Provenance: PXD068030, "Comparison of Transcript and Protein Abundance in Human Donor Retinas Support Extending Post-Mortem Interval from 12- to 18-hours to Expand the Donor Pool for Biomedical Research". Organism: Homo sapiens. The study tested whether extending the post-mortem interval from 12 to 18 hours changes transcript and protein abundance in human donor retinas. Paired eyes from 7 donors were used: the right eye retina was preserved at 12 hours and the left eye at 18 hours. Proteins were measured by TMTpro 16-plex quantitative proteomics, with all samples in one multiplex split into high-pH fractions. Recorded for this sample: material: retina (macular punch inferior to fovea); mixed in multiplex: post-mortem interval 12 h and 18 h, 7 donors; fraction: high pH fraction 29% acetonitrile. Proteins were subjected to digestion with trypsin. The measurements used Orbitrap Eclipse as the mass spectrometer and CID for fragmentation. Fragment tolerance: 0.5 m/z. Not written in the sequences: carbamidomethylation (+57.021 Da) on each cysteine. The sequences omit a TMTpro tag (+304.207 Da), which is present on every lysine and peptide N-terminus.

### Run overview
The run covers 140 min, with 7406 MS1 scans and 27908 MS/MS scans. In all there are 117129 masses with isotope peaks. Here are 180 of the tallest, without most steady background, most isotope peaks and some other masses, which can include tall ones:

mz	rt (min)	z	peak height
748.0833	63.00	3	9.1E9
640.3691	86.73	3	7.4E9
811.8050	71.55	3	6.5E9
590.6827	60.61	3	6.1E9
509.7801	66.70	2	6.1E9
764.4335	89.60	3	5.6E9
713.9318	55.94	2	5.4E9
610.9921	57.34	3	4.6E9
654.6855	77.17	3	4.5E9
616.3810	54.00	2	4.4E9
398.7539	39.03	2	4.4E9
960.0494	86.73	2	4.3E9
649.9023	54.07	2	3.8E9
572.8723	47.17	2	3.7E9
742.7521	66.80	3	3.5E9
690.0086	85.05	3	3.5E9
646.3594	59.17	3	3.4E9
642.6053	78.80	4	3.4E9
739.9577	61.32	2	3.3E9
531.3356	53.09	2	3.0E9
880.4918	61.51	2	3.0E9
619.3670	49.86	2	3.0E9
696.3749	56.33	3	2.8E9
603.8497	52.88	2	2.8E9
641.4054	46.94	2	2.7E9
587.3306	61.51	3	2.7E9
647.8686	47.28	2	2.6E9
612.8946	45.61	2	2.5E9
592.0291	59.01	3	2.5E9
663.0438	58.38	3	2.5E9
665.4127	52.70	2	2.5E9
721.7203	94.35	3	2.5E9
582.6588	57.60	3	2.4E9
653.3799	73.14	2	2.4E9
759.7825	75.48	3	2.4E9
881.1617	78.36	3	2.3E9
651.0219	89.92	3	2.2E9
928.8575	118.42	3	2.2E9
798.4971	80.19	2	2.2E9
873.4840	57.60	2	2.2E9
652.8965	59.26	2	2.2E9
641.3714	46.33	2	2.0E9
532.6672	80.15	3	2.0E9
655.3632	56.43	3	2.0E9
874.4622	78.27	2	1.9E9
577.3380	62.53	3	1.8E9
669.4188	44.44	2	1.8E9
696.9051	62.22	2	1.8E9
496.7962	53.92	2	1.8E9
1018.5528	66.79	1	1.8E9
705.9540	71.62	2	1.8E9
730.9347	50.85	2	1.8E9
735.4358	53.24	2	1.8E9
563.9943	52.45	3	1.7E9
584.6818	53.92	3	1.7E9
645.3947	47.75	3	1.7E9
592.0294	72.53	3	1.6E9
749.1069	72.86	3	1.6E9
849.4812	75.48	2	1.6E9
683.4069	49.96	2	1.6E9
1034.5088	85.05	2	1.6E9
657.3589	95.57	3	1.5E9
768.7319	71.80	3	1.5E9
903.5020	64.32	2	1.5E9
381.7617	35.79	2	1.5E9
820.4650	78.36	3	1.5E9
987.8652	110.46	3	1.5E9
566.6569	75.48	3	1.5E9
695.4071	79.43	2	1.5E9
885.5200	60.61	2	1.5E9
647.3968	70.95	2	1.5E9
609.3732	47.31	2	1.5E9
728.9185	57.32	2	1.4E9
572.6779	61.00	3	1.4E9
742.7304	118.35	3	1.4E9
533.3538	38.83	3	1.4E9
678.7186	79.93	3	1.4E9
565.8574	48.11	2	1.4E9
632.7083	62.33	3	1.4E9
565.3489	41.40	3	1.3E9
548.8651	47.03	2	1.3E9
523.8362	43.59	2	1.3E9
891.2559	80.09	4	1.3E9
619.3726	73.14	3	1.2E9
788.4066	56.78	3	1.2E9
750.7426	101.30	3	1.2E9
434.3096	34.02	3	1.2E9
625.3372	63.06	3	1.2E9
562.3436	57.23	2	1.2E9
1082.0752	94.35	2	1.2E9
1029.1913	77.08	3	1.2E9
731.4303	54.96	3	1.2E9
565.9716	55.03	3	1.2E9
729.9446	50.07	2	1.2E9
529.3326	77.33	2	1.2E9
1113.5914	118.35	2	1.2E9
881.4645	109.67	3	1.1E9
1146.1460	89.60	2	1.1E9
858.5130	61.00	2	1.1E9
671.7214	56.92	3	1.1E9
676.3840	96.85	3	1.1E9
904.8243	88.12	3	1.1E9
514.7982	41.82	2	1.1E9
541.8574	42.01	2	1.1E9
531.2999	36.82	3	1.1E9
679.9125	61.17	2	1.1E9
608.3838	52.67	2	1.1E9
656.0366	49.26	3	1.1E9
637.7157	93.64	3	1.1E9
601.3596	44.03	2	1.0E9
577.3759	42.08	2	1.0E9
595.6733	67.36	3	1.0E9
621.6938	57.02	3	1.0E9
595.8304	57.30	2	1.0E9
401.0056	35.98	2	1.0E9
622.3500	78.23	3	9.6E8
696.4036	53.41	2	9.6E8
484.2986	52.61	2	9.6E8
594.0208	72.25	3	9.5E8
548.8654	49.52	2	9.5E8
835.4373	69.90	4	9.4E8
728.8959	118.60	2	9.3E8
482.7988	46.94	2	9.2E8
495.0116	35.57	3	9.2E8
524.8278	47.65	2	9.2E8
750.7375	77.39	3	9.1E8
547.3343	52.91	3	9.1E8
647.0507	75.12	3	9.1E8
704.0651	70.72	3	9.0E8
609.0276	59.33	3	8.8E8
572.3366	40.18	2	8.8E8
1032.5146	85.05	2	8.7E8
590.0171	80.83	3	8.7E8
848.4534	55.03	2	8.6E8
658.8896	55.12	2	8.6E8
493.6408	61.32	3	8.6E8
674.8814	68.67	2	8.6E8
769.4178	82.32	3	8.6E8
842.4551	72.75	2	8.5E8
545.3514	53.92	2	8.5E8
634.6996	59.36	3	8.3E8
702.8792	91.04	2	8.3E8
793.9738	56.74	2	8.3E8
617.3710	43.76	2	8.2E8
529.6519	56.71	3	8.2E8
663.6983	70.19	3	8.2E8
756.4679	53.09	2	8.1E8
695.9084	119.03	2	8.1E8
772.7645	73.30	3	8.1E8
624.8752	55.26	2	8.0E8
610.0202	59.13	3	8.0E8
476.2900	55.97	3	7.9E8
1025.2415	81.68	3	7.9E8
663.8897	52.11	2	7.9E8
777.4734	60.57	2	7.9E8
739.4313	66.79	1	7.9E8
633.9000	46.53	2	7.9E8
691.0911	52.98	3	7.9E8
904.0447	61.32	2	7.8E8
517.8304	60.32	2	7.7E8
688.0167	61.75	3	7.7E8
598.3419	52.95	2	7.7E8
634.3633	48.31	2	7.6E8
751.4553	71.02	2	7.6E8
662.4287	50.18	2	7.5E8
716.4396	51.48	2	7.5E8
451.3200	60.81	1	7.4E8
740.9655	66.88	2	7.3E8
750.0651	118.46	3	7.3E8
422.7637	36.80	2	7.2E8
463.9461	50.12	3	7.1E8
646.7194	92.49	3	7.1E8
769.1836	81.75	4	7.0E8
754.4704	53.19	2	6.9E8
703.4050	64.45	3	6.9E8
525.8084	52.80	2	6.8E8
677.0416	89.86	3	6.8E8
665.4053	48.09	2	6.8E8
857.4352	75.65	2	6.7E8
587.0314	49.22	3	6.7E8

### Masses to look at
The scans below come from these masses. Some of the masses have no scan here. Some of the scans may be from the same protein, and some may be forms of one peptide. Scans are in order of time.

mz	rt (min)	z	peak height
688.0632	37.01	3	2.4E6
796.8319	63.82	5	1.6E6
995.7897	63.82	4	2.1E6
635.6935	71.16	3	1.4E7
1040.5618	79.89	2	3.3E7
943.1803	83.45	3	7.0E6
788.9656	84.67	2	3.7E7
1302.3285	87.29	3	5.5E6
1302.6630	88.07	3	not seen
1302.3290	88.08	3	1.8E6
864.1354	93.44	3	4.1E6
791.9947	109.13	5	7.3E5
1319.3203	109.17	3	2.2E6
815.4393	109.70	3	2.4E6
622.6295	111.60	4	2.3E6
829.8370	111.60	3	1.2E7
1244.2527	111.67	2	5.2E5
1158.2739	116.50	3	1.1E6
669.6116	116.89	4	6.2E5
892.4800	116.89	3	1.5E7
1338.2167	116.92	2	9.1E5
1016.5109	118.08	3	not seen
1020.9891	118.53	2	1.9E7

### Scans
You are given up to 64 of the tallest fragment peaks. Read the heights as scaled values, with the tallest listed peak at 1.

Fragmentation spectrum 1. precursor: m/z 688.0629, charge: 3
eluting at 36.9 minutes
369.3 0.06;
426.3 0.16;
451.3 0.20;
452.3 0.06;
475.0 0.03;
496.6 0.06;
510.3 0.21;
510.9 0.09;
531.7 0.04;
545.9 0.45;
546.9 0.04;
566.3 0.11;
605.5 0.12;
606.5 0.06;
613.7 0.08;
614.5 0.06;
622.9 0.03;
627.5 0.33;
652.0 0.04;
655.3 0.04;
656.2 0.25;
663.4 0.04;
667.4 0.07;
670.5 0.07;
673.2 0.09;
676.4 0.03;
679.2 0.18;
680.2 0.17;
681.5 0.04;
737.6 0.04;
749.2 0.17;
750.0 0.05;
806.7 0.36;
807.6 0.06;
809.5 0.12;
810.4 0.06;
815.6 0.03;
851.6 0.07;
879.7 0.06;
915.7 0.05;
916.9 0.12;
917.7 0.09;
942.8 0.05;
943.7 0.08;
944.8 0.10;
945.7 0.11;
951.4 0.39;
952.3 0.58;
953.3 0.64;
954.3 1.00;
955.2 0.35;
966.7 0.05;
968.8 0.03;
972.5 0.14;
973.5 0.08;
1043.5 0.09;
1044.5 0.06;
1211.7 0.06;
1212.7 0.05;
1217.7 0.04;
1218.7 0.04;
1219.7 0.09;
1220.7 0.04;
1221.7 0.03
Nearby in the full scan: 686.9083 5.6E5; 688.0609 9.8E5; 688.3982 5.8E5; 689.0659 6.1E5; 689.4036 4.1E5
Peak assignments: 451.3 (y1), 566.3 (y2), 809.5 (y4), 972.5 (y5), 1043.5 (y6), 1211.7 (y8), 737.6 (b1), 369.3 (b1(2+)), 851.6 (b2), 426.3 (b2(2+)), 475.0 (b3(2+)), 510.3 (b4(2+)), 545.9 (b5(2+)), 627.5 (b6(2+)), 749.2 (b8(2+)), 806.7 (b9(2+)), 452.3 (y1 13C), 810.4 (y4 13C), 973.5 (y5 13C), 1044.5 (y6 13C), 1212.7 (y8 13C)
Assignment: KNPAAYENDK
Certainty: near certain, 99%
Source protein: Cytochrome b-c1 complex subunit 8 (UQCRQ, O14949)

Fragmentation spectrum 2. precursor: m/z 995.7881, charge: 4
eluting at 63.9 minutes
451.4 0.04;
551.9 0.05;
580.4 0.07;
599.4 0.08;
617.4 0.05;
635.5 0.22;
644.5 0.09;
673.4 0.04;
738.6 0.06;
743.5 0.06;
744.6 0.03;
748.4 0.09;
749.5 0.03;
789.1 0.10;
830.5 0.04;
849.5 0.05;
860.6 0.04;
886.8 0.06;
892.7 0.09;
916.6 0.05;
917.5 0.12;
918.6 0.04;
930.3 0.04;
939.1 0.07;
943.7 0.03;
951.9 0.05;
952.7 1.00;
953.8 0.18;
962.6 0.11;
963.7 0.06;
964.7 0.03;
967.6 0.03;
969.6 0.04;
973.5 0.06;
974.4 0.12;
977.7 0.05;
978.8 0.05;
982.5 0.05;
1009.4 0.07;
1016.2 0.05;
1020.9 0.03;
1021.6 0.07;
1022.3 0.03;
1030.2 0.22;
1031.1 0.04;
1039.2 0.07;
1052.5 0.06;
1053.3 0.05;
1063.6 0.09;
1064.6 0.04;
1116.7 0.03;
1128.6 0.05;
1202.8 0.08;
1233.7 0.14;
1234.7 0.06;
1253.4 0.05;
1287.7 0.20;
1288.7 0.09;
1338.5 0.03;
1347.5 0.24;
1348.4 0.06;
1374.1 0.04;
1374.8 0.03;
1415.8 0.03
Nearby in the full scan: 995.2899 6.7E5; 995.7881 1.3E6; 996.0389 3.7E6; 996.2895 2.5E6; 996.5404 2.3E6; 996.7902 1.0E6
Peak assignments: 451.4 (y1), 580.4 (y2), 743.5 (y3), 830.5 (y4), 917.5 (y5), 1287.7 (y9), 644.5 (y9(2+)), 952.7 (y12(2+)), 1116.7 (y15(2+)), 1202.8 (y17(2+)), 1253.4 (y18(2+)), 748.4 (b5), 849.5 (b6), 962.6 (b7), 1063.6 (b8), 1233.7 (b10), 789.1 (b13(2+)), 939.1 (b16(2+)), 1347.5 (b21(2+)), 1030.2 (b18-18(2+)), 744.6 (y3 13C), 749.5 (b5 13C), 918.6 (y5 13C), 963.7 (b7 13C), 1064.6 (b8 13C), 1234.7 (b10 13C), 1288.7 (y9 13C)
Assignment: ATDGVTLTGINQTGDQSLPSKPSSVSSYEK
Certainty: near certain, 99%
Source protein: Isoform 2 of Protein kinase C and casein kinase substrate in neurons protein 2 (PACSIN2, Q9UNF0-2)

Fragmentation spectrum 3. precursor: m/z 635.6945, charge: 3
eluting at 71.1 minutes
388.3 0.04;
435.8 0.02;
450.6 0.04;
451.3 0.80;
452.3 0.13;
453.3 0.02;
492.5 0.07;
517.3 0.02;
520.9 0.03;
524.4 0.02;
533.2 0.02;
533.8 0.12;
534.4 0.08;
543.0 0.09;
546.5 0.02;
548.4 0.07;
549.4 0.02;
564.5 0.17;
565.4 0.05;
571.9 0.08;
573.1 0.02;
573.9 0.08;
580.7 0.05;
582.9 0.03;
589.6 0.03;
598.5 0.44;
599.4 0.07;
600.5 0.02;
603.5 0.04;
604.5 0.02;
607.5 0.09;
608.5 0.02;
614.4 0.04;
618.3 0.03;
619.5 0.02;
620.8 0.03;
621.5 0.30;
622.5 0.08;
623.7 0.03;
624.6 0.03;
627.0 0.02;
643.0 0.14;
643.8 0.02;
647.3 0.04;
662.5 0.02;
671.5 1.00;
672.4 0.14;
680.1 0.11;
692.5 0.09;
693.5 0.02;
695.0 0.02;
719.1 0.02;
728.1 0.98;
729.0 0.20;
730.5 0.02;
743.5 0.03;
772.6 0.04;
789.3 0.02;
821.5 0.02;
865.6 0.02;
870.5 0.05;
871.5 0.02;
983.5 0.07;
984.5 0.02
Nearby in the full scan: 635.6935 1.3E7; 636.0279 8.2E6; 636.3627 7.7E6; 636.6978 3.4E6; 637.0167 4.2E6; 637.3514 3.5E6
Peak assignments: 451.3 (y1), 564.5 (y2), 621.5 (y3), 692.5 (y4), 821.5 (y5), 582.9 (y8(2+)), 870.5 (b4), 983.5 (b5), 543.0 (b6(2+)), 607.5 (b7(2+)), 643.0 (b8(2+)), 671.5 (b9(2+)), 728.1 (b10(2+)), 603.5 (y3-18), 573.9 (y8-18(2+)), 533.8 (b6-18(2+)), 598.5 (b7-18(2+)), 452.3 (y1 13C), 565.4 (y2 13C), 604.5 (y3-18 13C), 622.5 (y3 13C), 693.5 (y4 13C), 871.5 (b4 13C), 984.5 (b5 13C)
Assignment: YCLELTEAGLK
Certainty: near certain, 99%
Source protein: GSK3B-interacting protein (GSKIP, Q9P0R6)

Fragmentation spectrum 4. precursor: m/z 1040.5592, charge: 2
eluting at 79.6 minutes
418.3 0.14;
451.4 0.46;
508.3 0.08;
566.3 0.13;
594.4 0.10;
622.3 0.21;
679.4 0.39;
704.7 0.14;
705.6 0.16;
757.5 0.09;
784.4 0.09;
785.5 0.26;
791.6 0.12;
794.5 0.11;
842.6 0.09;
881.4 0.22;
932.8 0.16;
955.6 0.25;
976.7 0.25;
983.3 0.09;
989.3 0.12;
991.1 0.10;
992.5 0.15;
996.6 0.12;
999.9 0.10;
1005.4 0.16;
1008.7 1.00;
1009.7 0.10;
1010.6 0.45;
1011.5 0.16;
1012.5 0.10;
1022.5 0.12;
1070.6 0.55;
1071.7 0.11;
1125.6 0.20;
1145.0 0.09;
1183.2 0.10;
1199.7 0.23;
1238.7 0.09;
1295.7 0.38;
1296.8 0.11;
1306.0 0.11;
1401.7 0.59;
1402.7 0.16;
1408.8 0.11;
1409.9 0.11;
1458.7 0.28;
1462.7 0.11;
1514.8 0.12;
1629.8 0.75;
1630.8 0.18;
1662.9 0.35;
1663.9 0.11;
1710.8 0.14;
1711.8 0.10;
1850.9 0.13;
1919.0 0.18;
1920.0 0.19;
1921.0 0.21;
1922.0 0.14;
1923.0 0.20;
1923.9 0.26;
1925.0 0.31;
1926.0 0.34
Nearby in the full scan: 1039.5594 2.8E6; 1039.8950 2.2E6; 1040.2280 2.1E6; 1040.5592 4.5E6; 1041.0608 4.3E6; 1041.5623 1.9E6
Peak assignments: 451.4 (y1), 566.3 (y2), 679.4 (y3), 794.5 (y4), 881.4 (y5), 1010.6 (y6), 1125.6 (y7), 1238.7 (y8), 1295.7 (y9), 1458.7 (y10), 1662.9 (y12), 418.3 (b1), 622.3 (b3), 785.5 (b4), 842.6 (b5), 955.6 (b6), 1070.6 (b7), 1199.7 (b8), 1401.7 (b10), 1514.8 (b11), 1629.8 (b12), 992.5 (y6-18), 594.4 (a3), 757.5 (a4), 1011.5 (y6 13C), 1071.7 (b7 13C), 1296.8 (y9 13C), 1402.7 (b10 13C), 1630.8 (b12 13C), 1663.9 (y12 13C)
Assignment: LGFYGLDESDLDK
Certainty: near certain, 99%
Source protein: 2-oxoglutarate dehydrogenase complex component E1 (OGDH, Q02218)

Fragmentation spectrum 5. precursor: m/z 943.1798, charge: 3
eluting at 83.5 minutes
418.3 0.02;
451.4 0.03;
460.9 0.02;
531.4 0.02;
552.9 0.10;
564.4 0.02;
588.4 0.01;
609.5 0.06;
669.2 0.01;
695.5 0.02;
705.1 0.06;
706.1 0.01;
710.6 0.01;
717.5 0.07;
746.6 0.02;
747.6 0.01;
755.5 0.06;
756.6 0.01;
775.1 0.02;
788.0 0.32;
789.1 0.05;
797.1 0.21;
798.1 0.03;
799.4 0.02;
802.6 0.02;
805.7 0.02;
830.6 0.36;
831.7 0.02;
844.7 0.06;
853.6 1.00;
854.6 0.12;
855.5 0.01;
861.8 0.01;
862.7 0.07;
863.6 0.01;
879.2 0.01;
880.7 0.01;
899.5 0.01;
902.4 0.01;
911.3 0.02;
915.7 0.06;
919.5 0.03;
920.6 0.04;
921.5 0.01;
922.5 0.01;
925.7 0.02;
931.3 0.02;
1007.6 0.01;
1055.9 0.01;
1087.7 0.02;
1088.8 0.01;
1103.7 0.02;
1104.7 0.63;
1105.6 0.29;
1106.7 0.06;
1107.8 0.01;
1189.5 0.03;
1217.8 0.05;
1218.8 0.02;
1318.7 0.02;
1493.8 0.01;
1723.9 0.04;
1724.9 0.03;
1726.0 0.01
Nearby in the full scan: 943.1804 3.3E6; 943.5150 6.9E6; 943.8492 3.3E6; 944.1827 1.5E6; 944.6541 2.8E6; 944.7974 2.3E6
Peak assignments: 451.4 (y1), 564.4 (y2), 920.6 (y5), 1104.7 (y7), 552.9 (y7(2+)), 1217.8 (y8), 609.5 (y8(2+)), 418.3 (b1), 919.5 (b6), 705.1 (b11(2+)), 755.5 (b12(2+)), 1723.9 (b14), 862.7 (b14(2+)), 1087.7 (y7-17), 797.1 (b13-18(2+)), 853.6 (b14-18(2+)), 921.5 (y5 13C), 1088.8 (y7-17 13C), 1105.6 (y7 13C), 1218.8 (y8 13C), 1724.9 (b14 13C)
Assignment: LDLSSVSSEDATTLPSPQMLK
Certainty: near certain, 99%
Source protein: 1-phosphatidylinositol 4,5-bisphosphate phosphodiesterase eta-2 (PLCH2, O75038)

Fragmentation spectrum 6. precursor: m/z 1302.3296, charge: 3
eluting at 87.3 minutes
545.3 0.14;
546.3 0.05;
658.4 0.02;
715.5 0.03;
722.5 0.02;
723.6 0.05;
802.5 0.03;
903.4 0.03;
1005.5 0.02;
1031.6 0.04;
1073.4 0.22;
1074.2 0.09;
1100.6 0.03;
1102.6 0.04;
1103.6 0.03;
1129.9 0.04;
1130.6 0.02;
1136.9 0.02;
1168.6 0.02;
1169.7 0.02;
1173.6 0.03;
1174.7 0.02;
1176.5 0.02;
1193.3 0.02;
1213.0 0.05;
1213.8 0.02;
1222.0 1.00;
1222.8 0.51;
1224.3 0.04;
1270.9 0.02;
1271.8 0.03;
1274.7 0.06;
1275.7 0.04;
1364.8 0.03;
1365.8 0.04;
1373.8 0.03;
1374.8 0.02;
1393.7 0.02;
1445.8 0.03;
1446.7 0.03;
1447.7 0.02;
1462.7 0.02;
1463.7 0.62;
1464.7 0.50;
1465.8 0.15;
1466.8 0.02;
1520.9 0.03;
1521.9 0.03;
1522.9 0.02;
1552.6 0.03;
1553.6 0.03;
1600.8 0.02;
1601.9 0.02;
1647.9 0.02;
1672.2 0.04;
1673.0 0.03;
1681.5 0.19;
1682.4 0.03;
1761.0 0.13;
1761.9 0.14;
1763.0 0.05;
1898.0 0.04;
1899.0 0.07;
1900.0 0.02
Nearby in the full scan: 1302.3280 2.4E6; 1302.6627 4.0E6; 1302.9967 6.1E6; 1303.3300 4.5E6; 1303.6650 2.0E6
Peak assignments: 545.3 (y5), 658.4 (y6), 715.5 (y7), 802.5 (y8), 903.4 (y9), 1031.6 (y10), 1102.6 (y11), 1173.6 (y12), 1274.7 (y13), 1373.8 (y14), 1520.9 (y15), 1073.4 (y21(2+)), 1129.9 (y22(2+)), 1222.0 (y24(2+)), 722.5 (b4), 1005.5 (b7), 1176.5 (b9), 1364.8 (b11), 1463.7 (b12), 1647.9 (b14), 1761.0 (b15), 1445.8 (b12-18), 546.3 (y5 13C), 1103.6 (y11 13C), 1174.7 (y12 13C), 1275.7 (y13 13C), 1374.8 (y14 13C), 1464.7 (b12 13C), 1521.9 (y15 13C), 1761.9 (b15 13C)
Assignment: LGCSPAN(deam)GNSTVPSLPDNNALFVTAAQTSGLPSSVR
Certainty: very likely, 85%
Source protein: Diphosphoinositol polyphosphate phosphohydrolase 2 (NUDT4, Q9NZJ9) (or a close relative)

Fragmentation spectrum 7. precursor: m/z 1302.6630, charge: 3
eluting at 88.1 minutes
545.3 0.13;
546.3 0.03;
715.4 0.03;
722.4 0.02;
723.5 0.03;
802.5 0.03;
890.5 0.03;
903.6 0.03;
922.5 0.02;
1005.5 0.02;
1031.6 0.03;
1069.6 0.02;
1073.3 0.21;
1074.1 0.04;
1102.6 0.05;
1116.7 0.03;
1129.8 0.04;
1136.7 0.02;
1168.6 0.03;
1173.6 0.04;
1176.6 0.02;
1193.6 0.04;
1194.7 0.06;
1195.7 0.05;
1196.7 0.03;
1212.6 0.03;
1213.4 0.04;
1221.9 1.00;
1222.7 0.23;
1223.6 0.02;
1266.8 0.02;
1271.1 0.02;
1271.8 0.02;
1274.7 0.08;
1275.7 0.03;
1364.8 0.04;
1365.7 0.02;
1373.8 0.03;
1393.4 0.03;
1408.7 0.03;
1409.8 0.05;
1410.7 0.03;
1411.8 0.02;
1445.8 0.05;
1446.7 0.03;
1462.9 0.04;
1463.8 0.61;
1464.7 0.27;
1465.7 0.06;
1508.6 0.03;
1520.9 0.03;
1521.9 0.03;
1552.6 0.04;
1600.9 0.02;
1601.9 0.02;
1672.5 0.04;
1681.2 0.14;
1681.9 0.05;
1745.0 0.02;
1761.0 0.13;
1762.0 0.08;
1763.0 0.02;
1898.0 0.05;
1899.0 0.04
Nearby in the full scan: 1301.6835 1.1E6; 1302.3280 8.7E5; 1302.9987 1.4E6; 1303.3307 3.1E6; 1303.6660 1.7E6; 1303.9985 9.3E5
Peak assignments: 545.3 (y5), 715.4 (y7), 802.5 (y8), 903.6 (y9), 1031.6 (y10), 1102.6 (y11), 1173.6 (y12), 1274.7 (y13), 1373.8 (y14), 1520.9 (y15), 1073.3 (y21(2+)), 1129.8 (y22(2+)), 1221.9 (y24(2+)), 1508.6 (y30(2+)), 722.4 (b4), 890.5 (b6), 1005.5 (b7), 1176.6 (b9), 1364.8 (b11), 1463.8 (b12), 1761.0 (b15), 1266.8 (b22(2+)), 1681.2 (b31(2+)), 1445.8 (b12-18), 1393.4 (b25-18(2+)), 546.3 (y5 13C), 1275.7 (y13 13C), 1365.7 (b11 13C), 1464.7 (b12 13C), 1521.9 (y15 13C), 1762.0 (b15 13C)
Assignment: LGCSPAN(deam)GNSTVPSLPDNNALFVTAAQTSGLPSSVR picked at isotope +1
Certainty: very likely, 85%
Source protein: Diphosphoinositol polyphosphate phosphohydrolase 2 (NUDT4, Q9NZJ9) (or a close relative)

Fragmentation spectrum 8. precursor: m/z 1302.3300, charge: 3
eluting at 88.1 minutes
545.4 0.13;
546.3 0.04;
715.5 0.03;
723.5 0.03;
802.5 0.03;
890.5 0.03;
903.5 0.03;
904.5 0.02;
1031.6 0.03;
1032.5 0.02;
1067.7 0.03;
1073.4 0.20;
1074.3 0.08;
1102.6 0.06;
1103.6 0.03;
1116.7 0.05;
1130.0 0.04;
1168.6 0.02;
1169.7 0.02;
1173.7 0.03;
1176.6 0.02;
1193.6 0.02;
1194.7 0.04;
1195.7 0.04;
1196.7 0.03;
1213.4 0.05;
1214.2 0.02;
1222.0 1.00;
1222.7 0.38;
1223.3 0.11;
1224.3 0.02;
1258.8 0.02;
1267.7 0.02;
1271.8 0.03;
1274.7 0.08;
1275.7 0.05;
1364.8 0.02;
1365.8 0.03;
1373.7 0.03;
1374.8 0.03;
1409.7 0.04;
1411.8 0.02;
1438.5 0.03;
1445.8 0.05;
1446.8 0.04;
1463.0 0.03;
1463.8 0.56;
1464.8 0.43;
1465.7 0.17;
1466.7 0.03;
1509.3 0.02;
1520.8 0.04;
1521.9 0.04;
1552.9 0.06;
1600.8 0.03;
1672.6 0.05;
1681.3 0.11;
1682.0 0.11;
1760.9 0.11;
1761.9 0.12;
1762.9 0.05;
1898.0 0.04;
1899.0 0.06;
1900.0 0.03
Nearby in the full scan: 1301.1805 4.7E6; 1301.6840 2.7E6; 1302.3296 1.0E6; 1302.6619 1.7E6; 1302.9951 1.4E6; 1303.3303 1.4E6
The same precursor as scan 6. Recurring here: scan 6's y10, y11, y12, y13, y14, y15, y21(2+) and y24(2+).
Peak assignments: 545.4 (y5), 715.5 (y7), 802.5 (y8), 903.5 (y9), 1031.6 (y10), 1102.6 (y11), 1173.7 (y12), 1274.7 (y13), 1373.7 (y14), 1520.8 (y15), 1073.4 (y21(2+)), 1222.0 (y24(2+)), 890.5 (b6), 1176.6 (b9), 1364.8 (b11), 1463.8 (b12), 1760.9 (b15), 1681.3 (b31(2+)), 1445.8 (b12-18), 546.3 (y5 13C), 904.5 (y9 13C), 1032.5 (y10 13C), 1103.6 (y11 13C), 1275.7 (y13 13C), 1374.8 (y14 13C), 1464.8 (b12 13C), 1521.9 (y15 13C), 1761.9 (b15 13C)
Assignment: LGCSPAN(deam)GNSTVPSLPDNNALFVTAAQTSGLPSSVR
Certainty: toss-up, 60%
Other possibilities: LGCSPANGN(deam)STVPSLPDNNALFVTAAQTSGLPSSVR, long shot, 15%
The peaks do not settle the modification site.
Source protein: Diphosphoinositol polyphosphate phosphohydrolase 2 (NUDT4, Q9NZJ9) (or a close relative), if the peptide is right

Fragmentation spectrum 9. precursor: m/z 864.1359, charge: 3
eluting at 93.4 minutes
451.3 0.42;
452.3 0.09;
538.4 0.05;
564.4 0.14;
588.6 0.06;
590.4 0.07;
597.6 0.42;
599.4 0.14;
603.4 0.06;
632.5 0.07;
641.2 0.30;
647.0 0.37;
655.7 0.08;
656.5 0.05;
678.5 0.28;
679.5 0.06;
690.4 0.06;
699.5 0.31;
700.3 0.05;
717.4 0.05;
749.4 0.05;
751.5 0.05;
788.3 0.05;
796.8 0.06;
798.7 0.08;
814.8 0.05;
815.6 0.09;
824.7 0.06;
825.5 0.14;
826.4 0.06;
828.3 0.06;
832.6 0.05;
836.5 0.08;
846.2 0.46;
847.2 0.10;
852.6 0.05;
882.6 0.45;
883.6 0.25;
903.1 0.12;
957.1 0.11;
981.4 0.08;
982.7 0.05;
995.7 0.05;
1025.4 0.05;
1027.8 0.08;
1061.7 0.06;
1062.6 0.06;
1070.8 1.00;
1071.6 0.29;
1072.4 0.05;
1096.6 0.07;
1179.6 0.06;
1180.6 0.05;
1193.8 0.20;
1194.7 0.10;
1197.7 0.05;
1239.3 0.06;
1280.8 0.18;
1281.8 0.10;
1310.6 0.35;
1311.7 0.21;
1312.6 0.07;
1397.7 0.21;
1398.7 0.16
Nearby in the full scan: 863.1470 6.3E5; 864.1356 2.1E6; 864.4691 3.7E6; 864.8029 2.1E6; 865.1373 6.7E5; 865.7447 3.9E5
Peak assignments: 451.3 (y1), 564.4 (y2), 678.5 (y3), 825.5 (y4), 882.6 (y5), 995.7 (y6), 1193.8 (y8), 597.6 (y8(2+)), 1280.8 (y9), 641.2 (y9(2+)), 981.4 (b6), 1197.7 (b8), 599.4 (b8(2+)), 1310.6 (b9), 655.7 (b9(2+)), 1397.7 (b10), 699.5 (b10(2+)), 957.1 (b15(2+)), 1070.8 (b17(2+)), 1179.6 (b8-18), 647.0 (b9-18(2+)), 690.4 (b10-18(2+)), 846.2 (b13-18(2+)), 679.5 (y3 13C), 826.4 (y4 13C), 1194.7 (y8 13C), 1281.8 (y9 13C), 1311.7 (b9 13C), 1398.7 (b10 13C)
Assignment: FN(deam)GEDIDTISPTLGFNIK
Certainty: very likely, 90%
Source protein: ADP-ribosylation factor-like protein 2 (ARL2, P36404)

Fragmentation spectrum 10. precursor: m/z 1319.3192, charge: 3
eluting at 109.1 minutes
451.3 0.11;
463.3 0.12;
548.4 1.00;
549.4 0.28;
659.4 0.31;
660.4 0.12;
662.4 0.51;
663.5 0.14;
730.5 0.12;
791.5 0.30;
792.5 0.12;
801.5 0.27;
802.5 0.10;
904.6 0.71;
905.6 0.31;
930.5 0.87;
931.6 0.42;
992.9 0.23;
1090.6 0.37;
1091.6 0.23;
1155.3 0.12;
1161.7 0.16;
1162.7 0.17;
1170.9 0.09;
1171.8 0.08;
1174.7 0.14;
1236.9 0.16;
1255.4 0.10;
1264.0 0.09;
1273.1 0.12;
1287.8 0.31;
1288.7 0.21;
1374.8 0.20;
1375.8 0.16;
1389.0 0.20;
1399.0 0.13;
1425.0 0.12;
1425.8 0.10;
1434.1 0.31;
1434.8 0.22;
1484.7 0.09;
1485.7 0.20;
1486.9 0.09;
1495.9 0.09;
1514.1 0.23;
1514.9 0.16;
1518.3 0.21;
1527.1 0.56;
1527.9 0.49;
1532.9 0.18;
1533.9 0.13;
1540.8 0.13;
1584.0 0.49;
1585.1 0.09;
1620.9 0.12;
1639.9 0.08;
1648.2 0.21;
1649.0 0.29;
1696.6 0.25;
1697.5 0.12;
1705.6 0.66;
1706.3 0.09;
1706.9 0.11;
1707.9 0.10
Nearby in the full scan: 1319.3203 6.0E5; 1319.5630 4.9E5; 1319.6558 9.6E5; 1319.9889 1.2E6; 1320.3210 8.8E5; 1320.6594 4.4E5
Peak assignments: 451.3 (y1), 548.4 (y2), 662.4 (y3), 791.5 (y4), 904.6 (y5), 1090.6 (y6), 1161.7 (y7), 1484.7 (y9), 1514.1 (y23(2+)), 463.3 (b2), 659.4 (b4), 730.5 (b5), 801.5 (b6), 930.5 (b7), 1174.7 (b9), 1287.8 (b10), 1374.8 (b11), 1532.9 (b13), 1706.9 (b15), 992.9 (b17(2+)), 1236.9 (b21(2+)), 1434.1 (b24(2+)), 1527.1 (b25(2+)), 549.4 (y2 13C), 660.4 (b4 13C), 663.5 (y3 13C), 792.5 (y4 13C), 802.5 (b6 13C), 905.6 (y5 13C), 931.6 (b7 13C), 1091.6 (y6 13C), 1288.7 (b10 13C), 1375.8 (b11 13C), 1533.9 (b13 13C), 1707.9 (b15 13C)
Assignment: SAPVAAEPFLSGTSSNYVEEMYCAWLENPK
Certainty: near certain, 99%
Source protein: 2-oxoglutarate dehydrogenase complex component E1 (OGDH, Q02218)

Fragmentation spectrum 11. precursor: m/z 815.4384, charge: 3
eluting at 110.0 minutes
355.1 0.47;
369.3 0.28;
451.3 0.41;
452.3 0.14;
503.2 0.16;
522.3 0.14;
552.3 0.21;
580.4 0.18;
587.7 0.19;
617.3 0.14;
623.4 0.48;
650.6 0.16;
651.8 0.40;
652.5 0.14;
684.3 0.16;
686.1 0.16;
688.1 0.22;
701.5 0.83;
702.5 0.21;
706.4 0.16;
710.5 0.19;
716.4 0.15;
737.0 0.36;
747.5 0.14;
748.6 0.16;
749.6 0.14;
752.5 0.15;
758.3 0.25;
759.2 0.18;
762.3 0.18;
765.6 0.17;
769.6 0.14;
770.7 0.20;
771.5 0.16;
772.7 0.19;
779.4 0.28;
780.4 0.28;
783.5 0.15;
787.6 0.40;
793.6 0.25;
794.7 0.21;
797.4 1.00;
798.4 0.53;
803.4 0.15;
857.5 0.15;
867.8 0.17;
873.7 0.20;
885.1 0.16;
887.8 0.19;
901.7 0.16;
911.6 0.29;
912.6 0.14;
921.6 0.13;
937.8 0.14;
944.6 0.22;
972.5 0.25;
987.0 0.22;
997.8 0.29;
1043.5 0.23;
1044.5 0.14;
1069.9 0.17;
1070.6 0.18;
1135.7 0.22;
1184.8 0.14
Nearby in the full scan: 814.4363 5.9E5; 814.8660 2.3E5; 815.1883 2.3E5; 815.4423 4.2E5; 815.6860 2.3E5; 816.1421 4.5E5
Peak assignments: 451.3 (y3), 552.3 (y4), 623.4 (y5), 710.5 (y6), 857.5 (y7), 972.5 (y8), 1043.5 (y9), 651.8 (b10(2+)), 701.5 (b11(2+)), 737.0 (b12(2+)), 911.6 (b15(2+)), 997.8 (b17(2+)), 1135.7 (b19(2+)), 452.3 (y3 13C), 1044.5 (y9 13C)
Assignment: LGELQSELAGVADFSATYLR
Certainty: very likely, 90%
Source protein: Integrator complex subunit 4 (INTS4, Q96HW7)

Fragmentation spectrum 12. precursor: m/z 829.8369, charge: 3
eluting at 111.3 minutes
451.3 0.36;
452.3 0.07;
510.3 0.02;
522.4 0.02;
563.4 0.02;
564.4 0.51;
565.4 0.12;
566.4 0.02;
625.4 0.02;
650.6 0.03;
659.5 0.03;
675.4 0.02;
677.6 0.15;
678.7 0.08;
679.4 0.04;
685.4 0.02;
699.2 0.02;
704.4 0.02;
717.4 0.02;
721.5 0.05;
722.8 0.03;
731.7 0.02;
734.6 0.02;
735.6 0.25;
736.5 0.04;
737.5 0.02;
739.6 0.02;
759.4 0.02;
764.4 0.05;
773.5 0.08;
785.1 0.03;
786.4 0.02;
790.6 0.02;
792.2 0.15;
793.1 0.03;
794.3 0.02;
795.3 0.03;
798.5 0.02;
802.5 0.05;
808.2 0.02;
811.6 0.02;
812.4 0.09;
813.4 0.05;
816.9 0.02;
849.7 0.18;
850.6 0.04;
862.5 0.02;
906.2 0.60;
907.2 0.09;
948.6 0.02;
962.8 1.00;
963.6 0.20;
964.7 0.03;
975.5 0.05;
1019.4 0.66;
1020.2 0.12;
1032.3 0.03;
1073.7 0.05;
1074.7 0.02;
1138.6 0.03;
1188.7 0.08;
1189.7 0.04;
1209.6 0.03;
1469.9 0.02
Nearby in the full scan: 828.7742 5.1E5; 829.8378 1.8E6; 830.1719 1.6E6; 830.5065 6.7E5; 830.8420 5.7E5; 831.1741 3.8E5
Peak assignments: 451.3 (y1), 564.4 (y2), 677.6 (y3), 790.6 (y4), 650.6 (y9(2+)), 1073.7 (b7), 1188.7 (b8), 1469.9 (b11), 735.6 (b11(2+)), 792.2 (b12(2+)), 849.7 (b13(2+)), 906.2 (b14(2+)), 962.8 (b15(2+)), 1019.4 (b16(2+)), 659.5 (y3-18), 452.3 (y1 13C), 565.4 (y2 13C), 678.7 (y3 13C), 1074.7 (b7 13C), 1189.7 (b8 13C)
Assignment: EVVLDNVDPAILDLIIK
Certainty: near certain, 99%
Source protein: Kelch-like protein 41 (KLHL41, O60662)

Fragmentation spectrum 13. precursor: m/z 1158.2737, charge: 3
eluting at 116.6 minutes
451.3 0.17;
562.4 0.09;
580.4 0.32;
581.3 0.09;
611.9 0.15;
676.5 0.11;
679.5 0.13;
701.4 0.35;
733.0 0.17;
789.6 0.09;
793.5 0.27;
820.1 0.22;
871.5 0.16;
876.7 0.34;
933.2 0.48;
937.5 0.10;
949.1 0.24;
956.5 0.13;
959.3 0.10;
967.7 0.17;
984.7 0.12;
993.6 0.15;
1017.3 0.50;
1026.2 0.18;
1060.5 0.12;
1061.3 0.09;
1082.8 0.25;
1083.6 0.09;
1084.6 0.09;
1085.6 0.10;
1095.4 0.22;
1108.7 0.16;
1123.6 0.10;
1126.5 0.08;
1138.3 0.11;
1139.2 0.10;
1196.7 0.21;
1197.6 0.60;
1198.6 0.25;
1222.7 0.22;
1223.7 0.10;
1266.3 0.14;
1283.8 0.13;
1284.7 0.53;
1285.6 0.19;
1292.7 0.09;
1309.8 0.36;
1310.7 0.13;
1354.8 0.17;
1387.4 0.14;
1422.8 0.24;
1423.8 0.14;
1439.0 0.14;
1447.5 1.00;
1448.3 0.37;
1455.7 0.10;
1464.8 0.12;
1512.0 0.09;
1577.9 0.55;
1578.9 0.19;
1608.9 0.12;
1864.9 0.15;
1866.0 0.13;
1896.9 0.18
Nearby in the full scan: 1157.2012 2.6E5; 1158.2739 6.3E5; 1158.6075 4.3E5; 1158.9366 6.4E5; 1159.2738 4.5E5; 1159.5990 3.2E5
Peak assignments: 451.3 (y1), 580.4 (y2), 679.5 (y3), 793.5 (y4), 993.6 (y6), 1108.7 (y7), 1222.7 (y8), 611.9 (y8(2+)), 1309.8 (y9), 1422.8 (y10), 1608.9 (y12), 1095.4 (y17(2+)), 1455.7 (y23(2+)), 956.5 (b5), 1084.6 (b6), 1197.6 (b7), 820.1 (b11(2+)), 876.7 (b12(2+)), 1864.9 (b13), 933.2 (b13(2+)), 1026.2 (b15(2+)), 1082.8 (b16(2+)), 1126.5 (b17(2+)), 1447.5 (b23(2+)), 562.4 (y2-18), 1292.7 (y9-17), 967.7 (b14-18(2+)), 1017.3 (b15-18(2+)), 1512.0 (b24(2+) or y24-17(2+)), 581.3 (y2 13C), 1198.6 (b7 13C), 1223.7 (y8 13C), 1310.7 (y9 13C), 1423.8 (y10 13C), 1866.0 (b13 13C)
Assignment: EEDFMQLSPQELISVISNDSLNVEK
Certainty: near certain, 99%
Source protein: Kelch-like protein 41 (KLHL41, O60662)

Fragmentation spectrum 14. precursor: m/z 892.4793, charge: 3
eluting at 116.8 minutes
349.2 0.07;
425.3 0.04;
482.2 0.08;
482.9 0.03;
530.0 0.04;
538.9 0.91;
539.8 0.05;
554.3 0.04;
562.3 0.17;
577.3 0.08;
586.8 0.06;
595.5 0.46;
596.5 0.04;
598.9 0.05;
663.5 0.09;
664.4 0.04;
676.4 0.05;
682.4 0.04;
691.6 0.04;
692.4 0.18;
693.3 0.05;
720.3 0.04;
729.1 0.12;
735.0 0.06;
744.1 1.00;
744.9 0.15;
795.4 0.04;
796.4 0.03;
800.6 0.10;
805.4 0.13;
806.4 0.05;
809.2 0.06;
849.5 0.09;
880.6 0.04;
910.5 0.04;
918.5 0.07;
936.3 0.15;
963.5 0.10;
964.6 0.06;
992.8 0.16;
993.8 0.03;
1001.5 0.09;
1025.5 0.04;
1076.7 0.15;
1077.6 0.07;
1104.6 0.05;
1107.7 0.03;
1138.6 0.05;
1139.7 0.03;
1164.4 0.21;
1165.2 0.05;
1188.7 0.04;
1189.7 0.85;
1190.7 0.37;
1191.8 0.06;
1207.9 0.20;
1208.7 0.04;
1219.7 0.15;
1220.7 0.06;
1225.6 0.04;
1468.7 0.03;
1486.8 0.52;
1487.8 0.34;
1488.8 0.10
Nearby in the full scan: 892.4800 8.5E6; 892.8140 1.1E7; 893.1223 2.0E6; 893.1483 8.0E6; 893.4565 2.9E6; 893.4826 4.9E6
Peak assignments: 349.2 (y3), 577.3 (y5), 692.4 (y6), 805.4 (y7), 918.5 (y8), 1104.6 (y9), 1219.7 (y10), 1486.8 (y13), 744.1 (y13(2+)), 800.6 (y14(2+)), 562.3 (b3), 663.5 (b4), 849.5 (b6), 963.5 (b7), 1076.7 (b8), 538.9 (b8(2+)), 1189.7 (b9), 595.5 (b9(2+)), 729.1 (b12(2+)), 936.3 (b15(2+)), 992.8 (b16(2+)), 1164.4 (b19(2+)), 1207.9 (b20(2+)), 735.0 (y13-18(2+)), 664.4 (b4 13C), 693.3 (y6 13C), 806.4 (y7 13C), 964.6 (b7 13C), 1077.6 (b8 13C), 1190.7 (b9 13C), 1220.7 (y10 13C), 1487.8 (y13 13C)
Assignment: SAVTGENLLPGIDWLLDDISSR
Certainty: near certain, 99%
Source protein: ADP-ribosylation factor-like protein 2 (ARL2, P36404)

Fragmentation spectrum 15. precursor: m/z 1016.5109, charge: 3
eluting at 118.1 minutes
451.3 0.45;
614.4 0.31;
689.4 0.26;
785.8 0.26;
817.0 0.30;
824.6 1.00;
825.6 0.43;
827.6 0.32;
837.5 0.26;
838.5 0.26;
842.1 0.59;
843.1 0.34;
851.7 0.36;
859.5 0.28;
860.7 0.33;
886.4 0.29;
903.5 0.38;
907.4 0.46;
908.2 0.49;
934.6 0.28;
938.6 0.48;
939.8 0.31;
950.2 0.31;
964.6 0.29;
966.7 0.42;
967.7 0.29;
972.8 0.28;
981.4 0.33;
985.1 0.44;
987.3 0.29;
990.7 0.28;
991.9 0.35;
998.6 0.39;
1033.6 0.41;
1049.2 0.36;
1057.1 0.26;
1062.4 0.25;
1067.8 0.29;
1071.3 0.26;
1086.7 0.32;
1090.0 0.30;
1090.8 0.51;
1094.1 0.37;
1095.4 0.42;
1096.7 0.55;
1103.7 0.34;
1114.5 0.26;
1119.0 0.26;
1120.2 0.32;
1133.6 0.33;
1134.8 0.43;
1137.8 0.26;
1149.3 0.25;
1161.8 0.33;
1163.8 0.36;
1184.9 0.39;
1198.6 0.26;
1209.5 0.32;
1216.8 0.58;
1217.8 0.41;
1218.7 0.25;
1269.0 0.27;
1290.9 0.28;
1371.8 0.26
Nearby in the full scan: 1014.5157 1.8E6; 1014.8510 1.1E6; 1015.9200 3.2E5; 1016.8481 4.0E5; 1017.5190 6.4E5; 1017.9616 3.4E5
Peak assignments: 451.3 (y1), 614.4 (y2), 824.6 (y4), 938.6 (y5), 1216.8 (y7), 827.6 (b4), 1198.6 (y7-18), 1103.7 (b16-18(2+)), 825.6 (y4 13C)
Assignment: FVFEWDASEDTSIDYNPLYK
Certainty: very likely, 90%
Source protein: Probable ATP-dependent RNA helicase DDX23 (DDX23, Q9BUQ8)

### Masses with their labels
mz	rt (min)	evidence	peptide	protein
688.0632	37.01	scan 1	KNPAAYENDK	UQCRQ
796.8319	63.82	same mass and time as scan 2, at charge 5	ATDGVTLTGINQTGDQSLPSKPSSVSSYEK	PACSIN2
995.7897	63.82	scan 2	ATDGVTLTGINQTGDQSLPSKPSSVSSYEK	PACSIN2
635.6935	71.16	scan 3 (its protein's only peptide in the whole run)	YCLELTEAGLK	GSKIP (rests on one peptide)
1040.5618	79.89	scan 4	LGFYGLDESDLDK	OGDH
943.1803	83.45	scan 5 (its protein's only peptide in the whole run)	LDLSSVSSEDATTLPSPQMLK	PLCH2 (rests on one peptide)
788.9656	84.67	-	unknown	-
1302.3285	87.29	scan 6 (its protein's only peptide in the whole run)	LGCSPAN(deam)GNSTVPSLPDNNALFVTAAQTSGLPSSVR	NUDT4 (or a close relative) (rests on one peptide)
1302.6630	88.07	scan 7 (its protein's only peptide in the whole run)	LGCSPAN(deam)GNSTVPSLPDNNALFVTAAQTSGLPSSVR picked at isotope +1	NUDT4 (or a close relative) (rests on one peptide)
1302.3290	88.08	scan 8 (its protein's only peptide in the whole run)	LGCSPAN(deam)GNSTVPSLPDNNALFVTAAQTSGLPSSVR (uncertain)	NUDT4 (or a close relative), if the peptide is right (rests on one peptide)
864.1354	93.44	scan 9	FN(deam)GEDIDTISPTLGFNIK	ARL2
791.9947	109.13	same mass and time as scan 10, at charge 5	SAPVAAEPFLSGTSSNYVEEMYCAWLENPK	OGDH
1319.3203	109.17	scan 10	SAPVAAEPFLSGTSSNYVEEMYCAWLENPK	OGDH
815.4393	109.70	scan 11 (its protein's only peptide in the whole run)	LGELQSELAGVADFSATYLR	INTS4 (rests on one peptide)
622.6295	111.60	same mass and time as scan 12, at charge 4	EVVLDNVDPAILDLIIK	KLHL41
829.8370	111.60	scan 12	EVVLDNVDPAILDLIIK	KLHL41
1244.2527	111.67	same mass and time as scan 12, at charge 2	EVVLDNVDPAILDLIIK	KLHL41
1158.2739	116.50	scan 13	EEDFMQLSPQELISVISNDSLNVEK	KLHL41
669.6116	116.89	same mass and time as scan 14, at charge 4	SAVTGENLLPGIDWLLDDISSR	ARL2
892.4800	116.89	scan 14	SAVTGENLLPGIDWLLDDISSR	ARL2
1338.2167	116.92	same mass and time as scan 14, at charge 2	SAVTGENLLPGIDWLLDDISSR	ARL2
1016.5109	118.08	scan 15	FVFEWDASEDTSIDYNPLYK	DDX23
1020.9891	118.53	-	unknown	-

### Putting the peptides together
- Scans 4 and 10: 2 peptides of 2-oxoglutarate dehydrogenase complex component E1 (OGDH, Q02218). These scans cover residues 41-70 and 172-184 of its 1023 residues.
- Scans 9 and 14: 2 peptides of ADP-ribosylation factor-like protein 2 (ARL2, P36404). These scans cover residues 36-53 and 158-179 of its 184 residues.
- Scans 12 and 13: 2 peptides of Kelch-like protein 41 (KLHL41, O60662). These scans cover residues 73-89 and 168-192 of its 606 residues.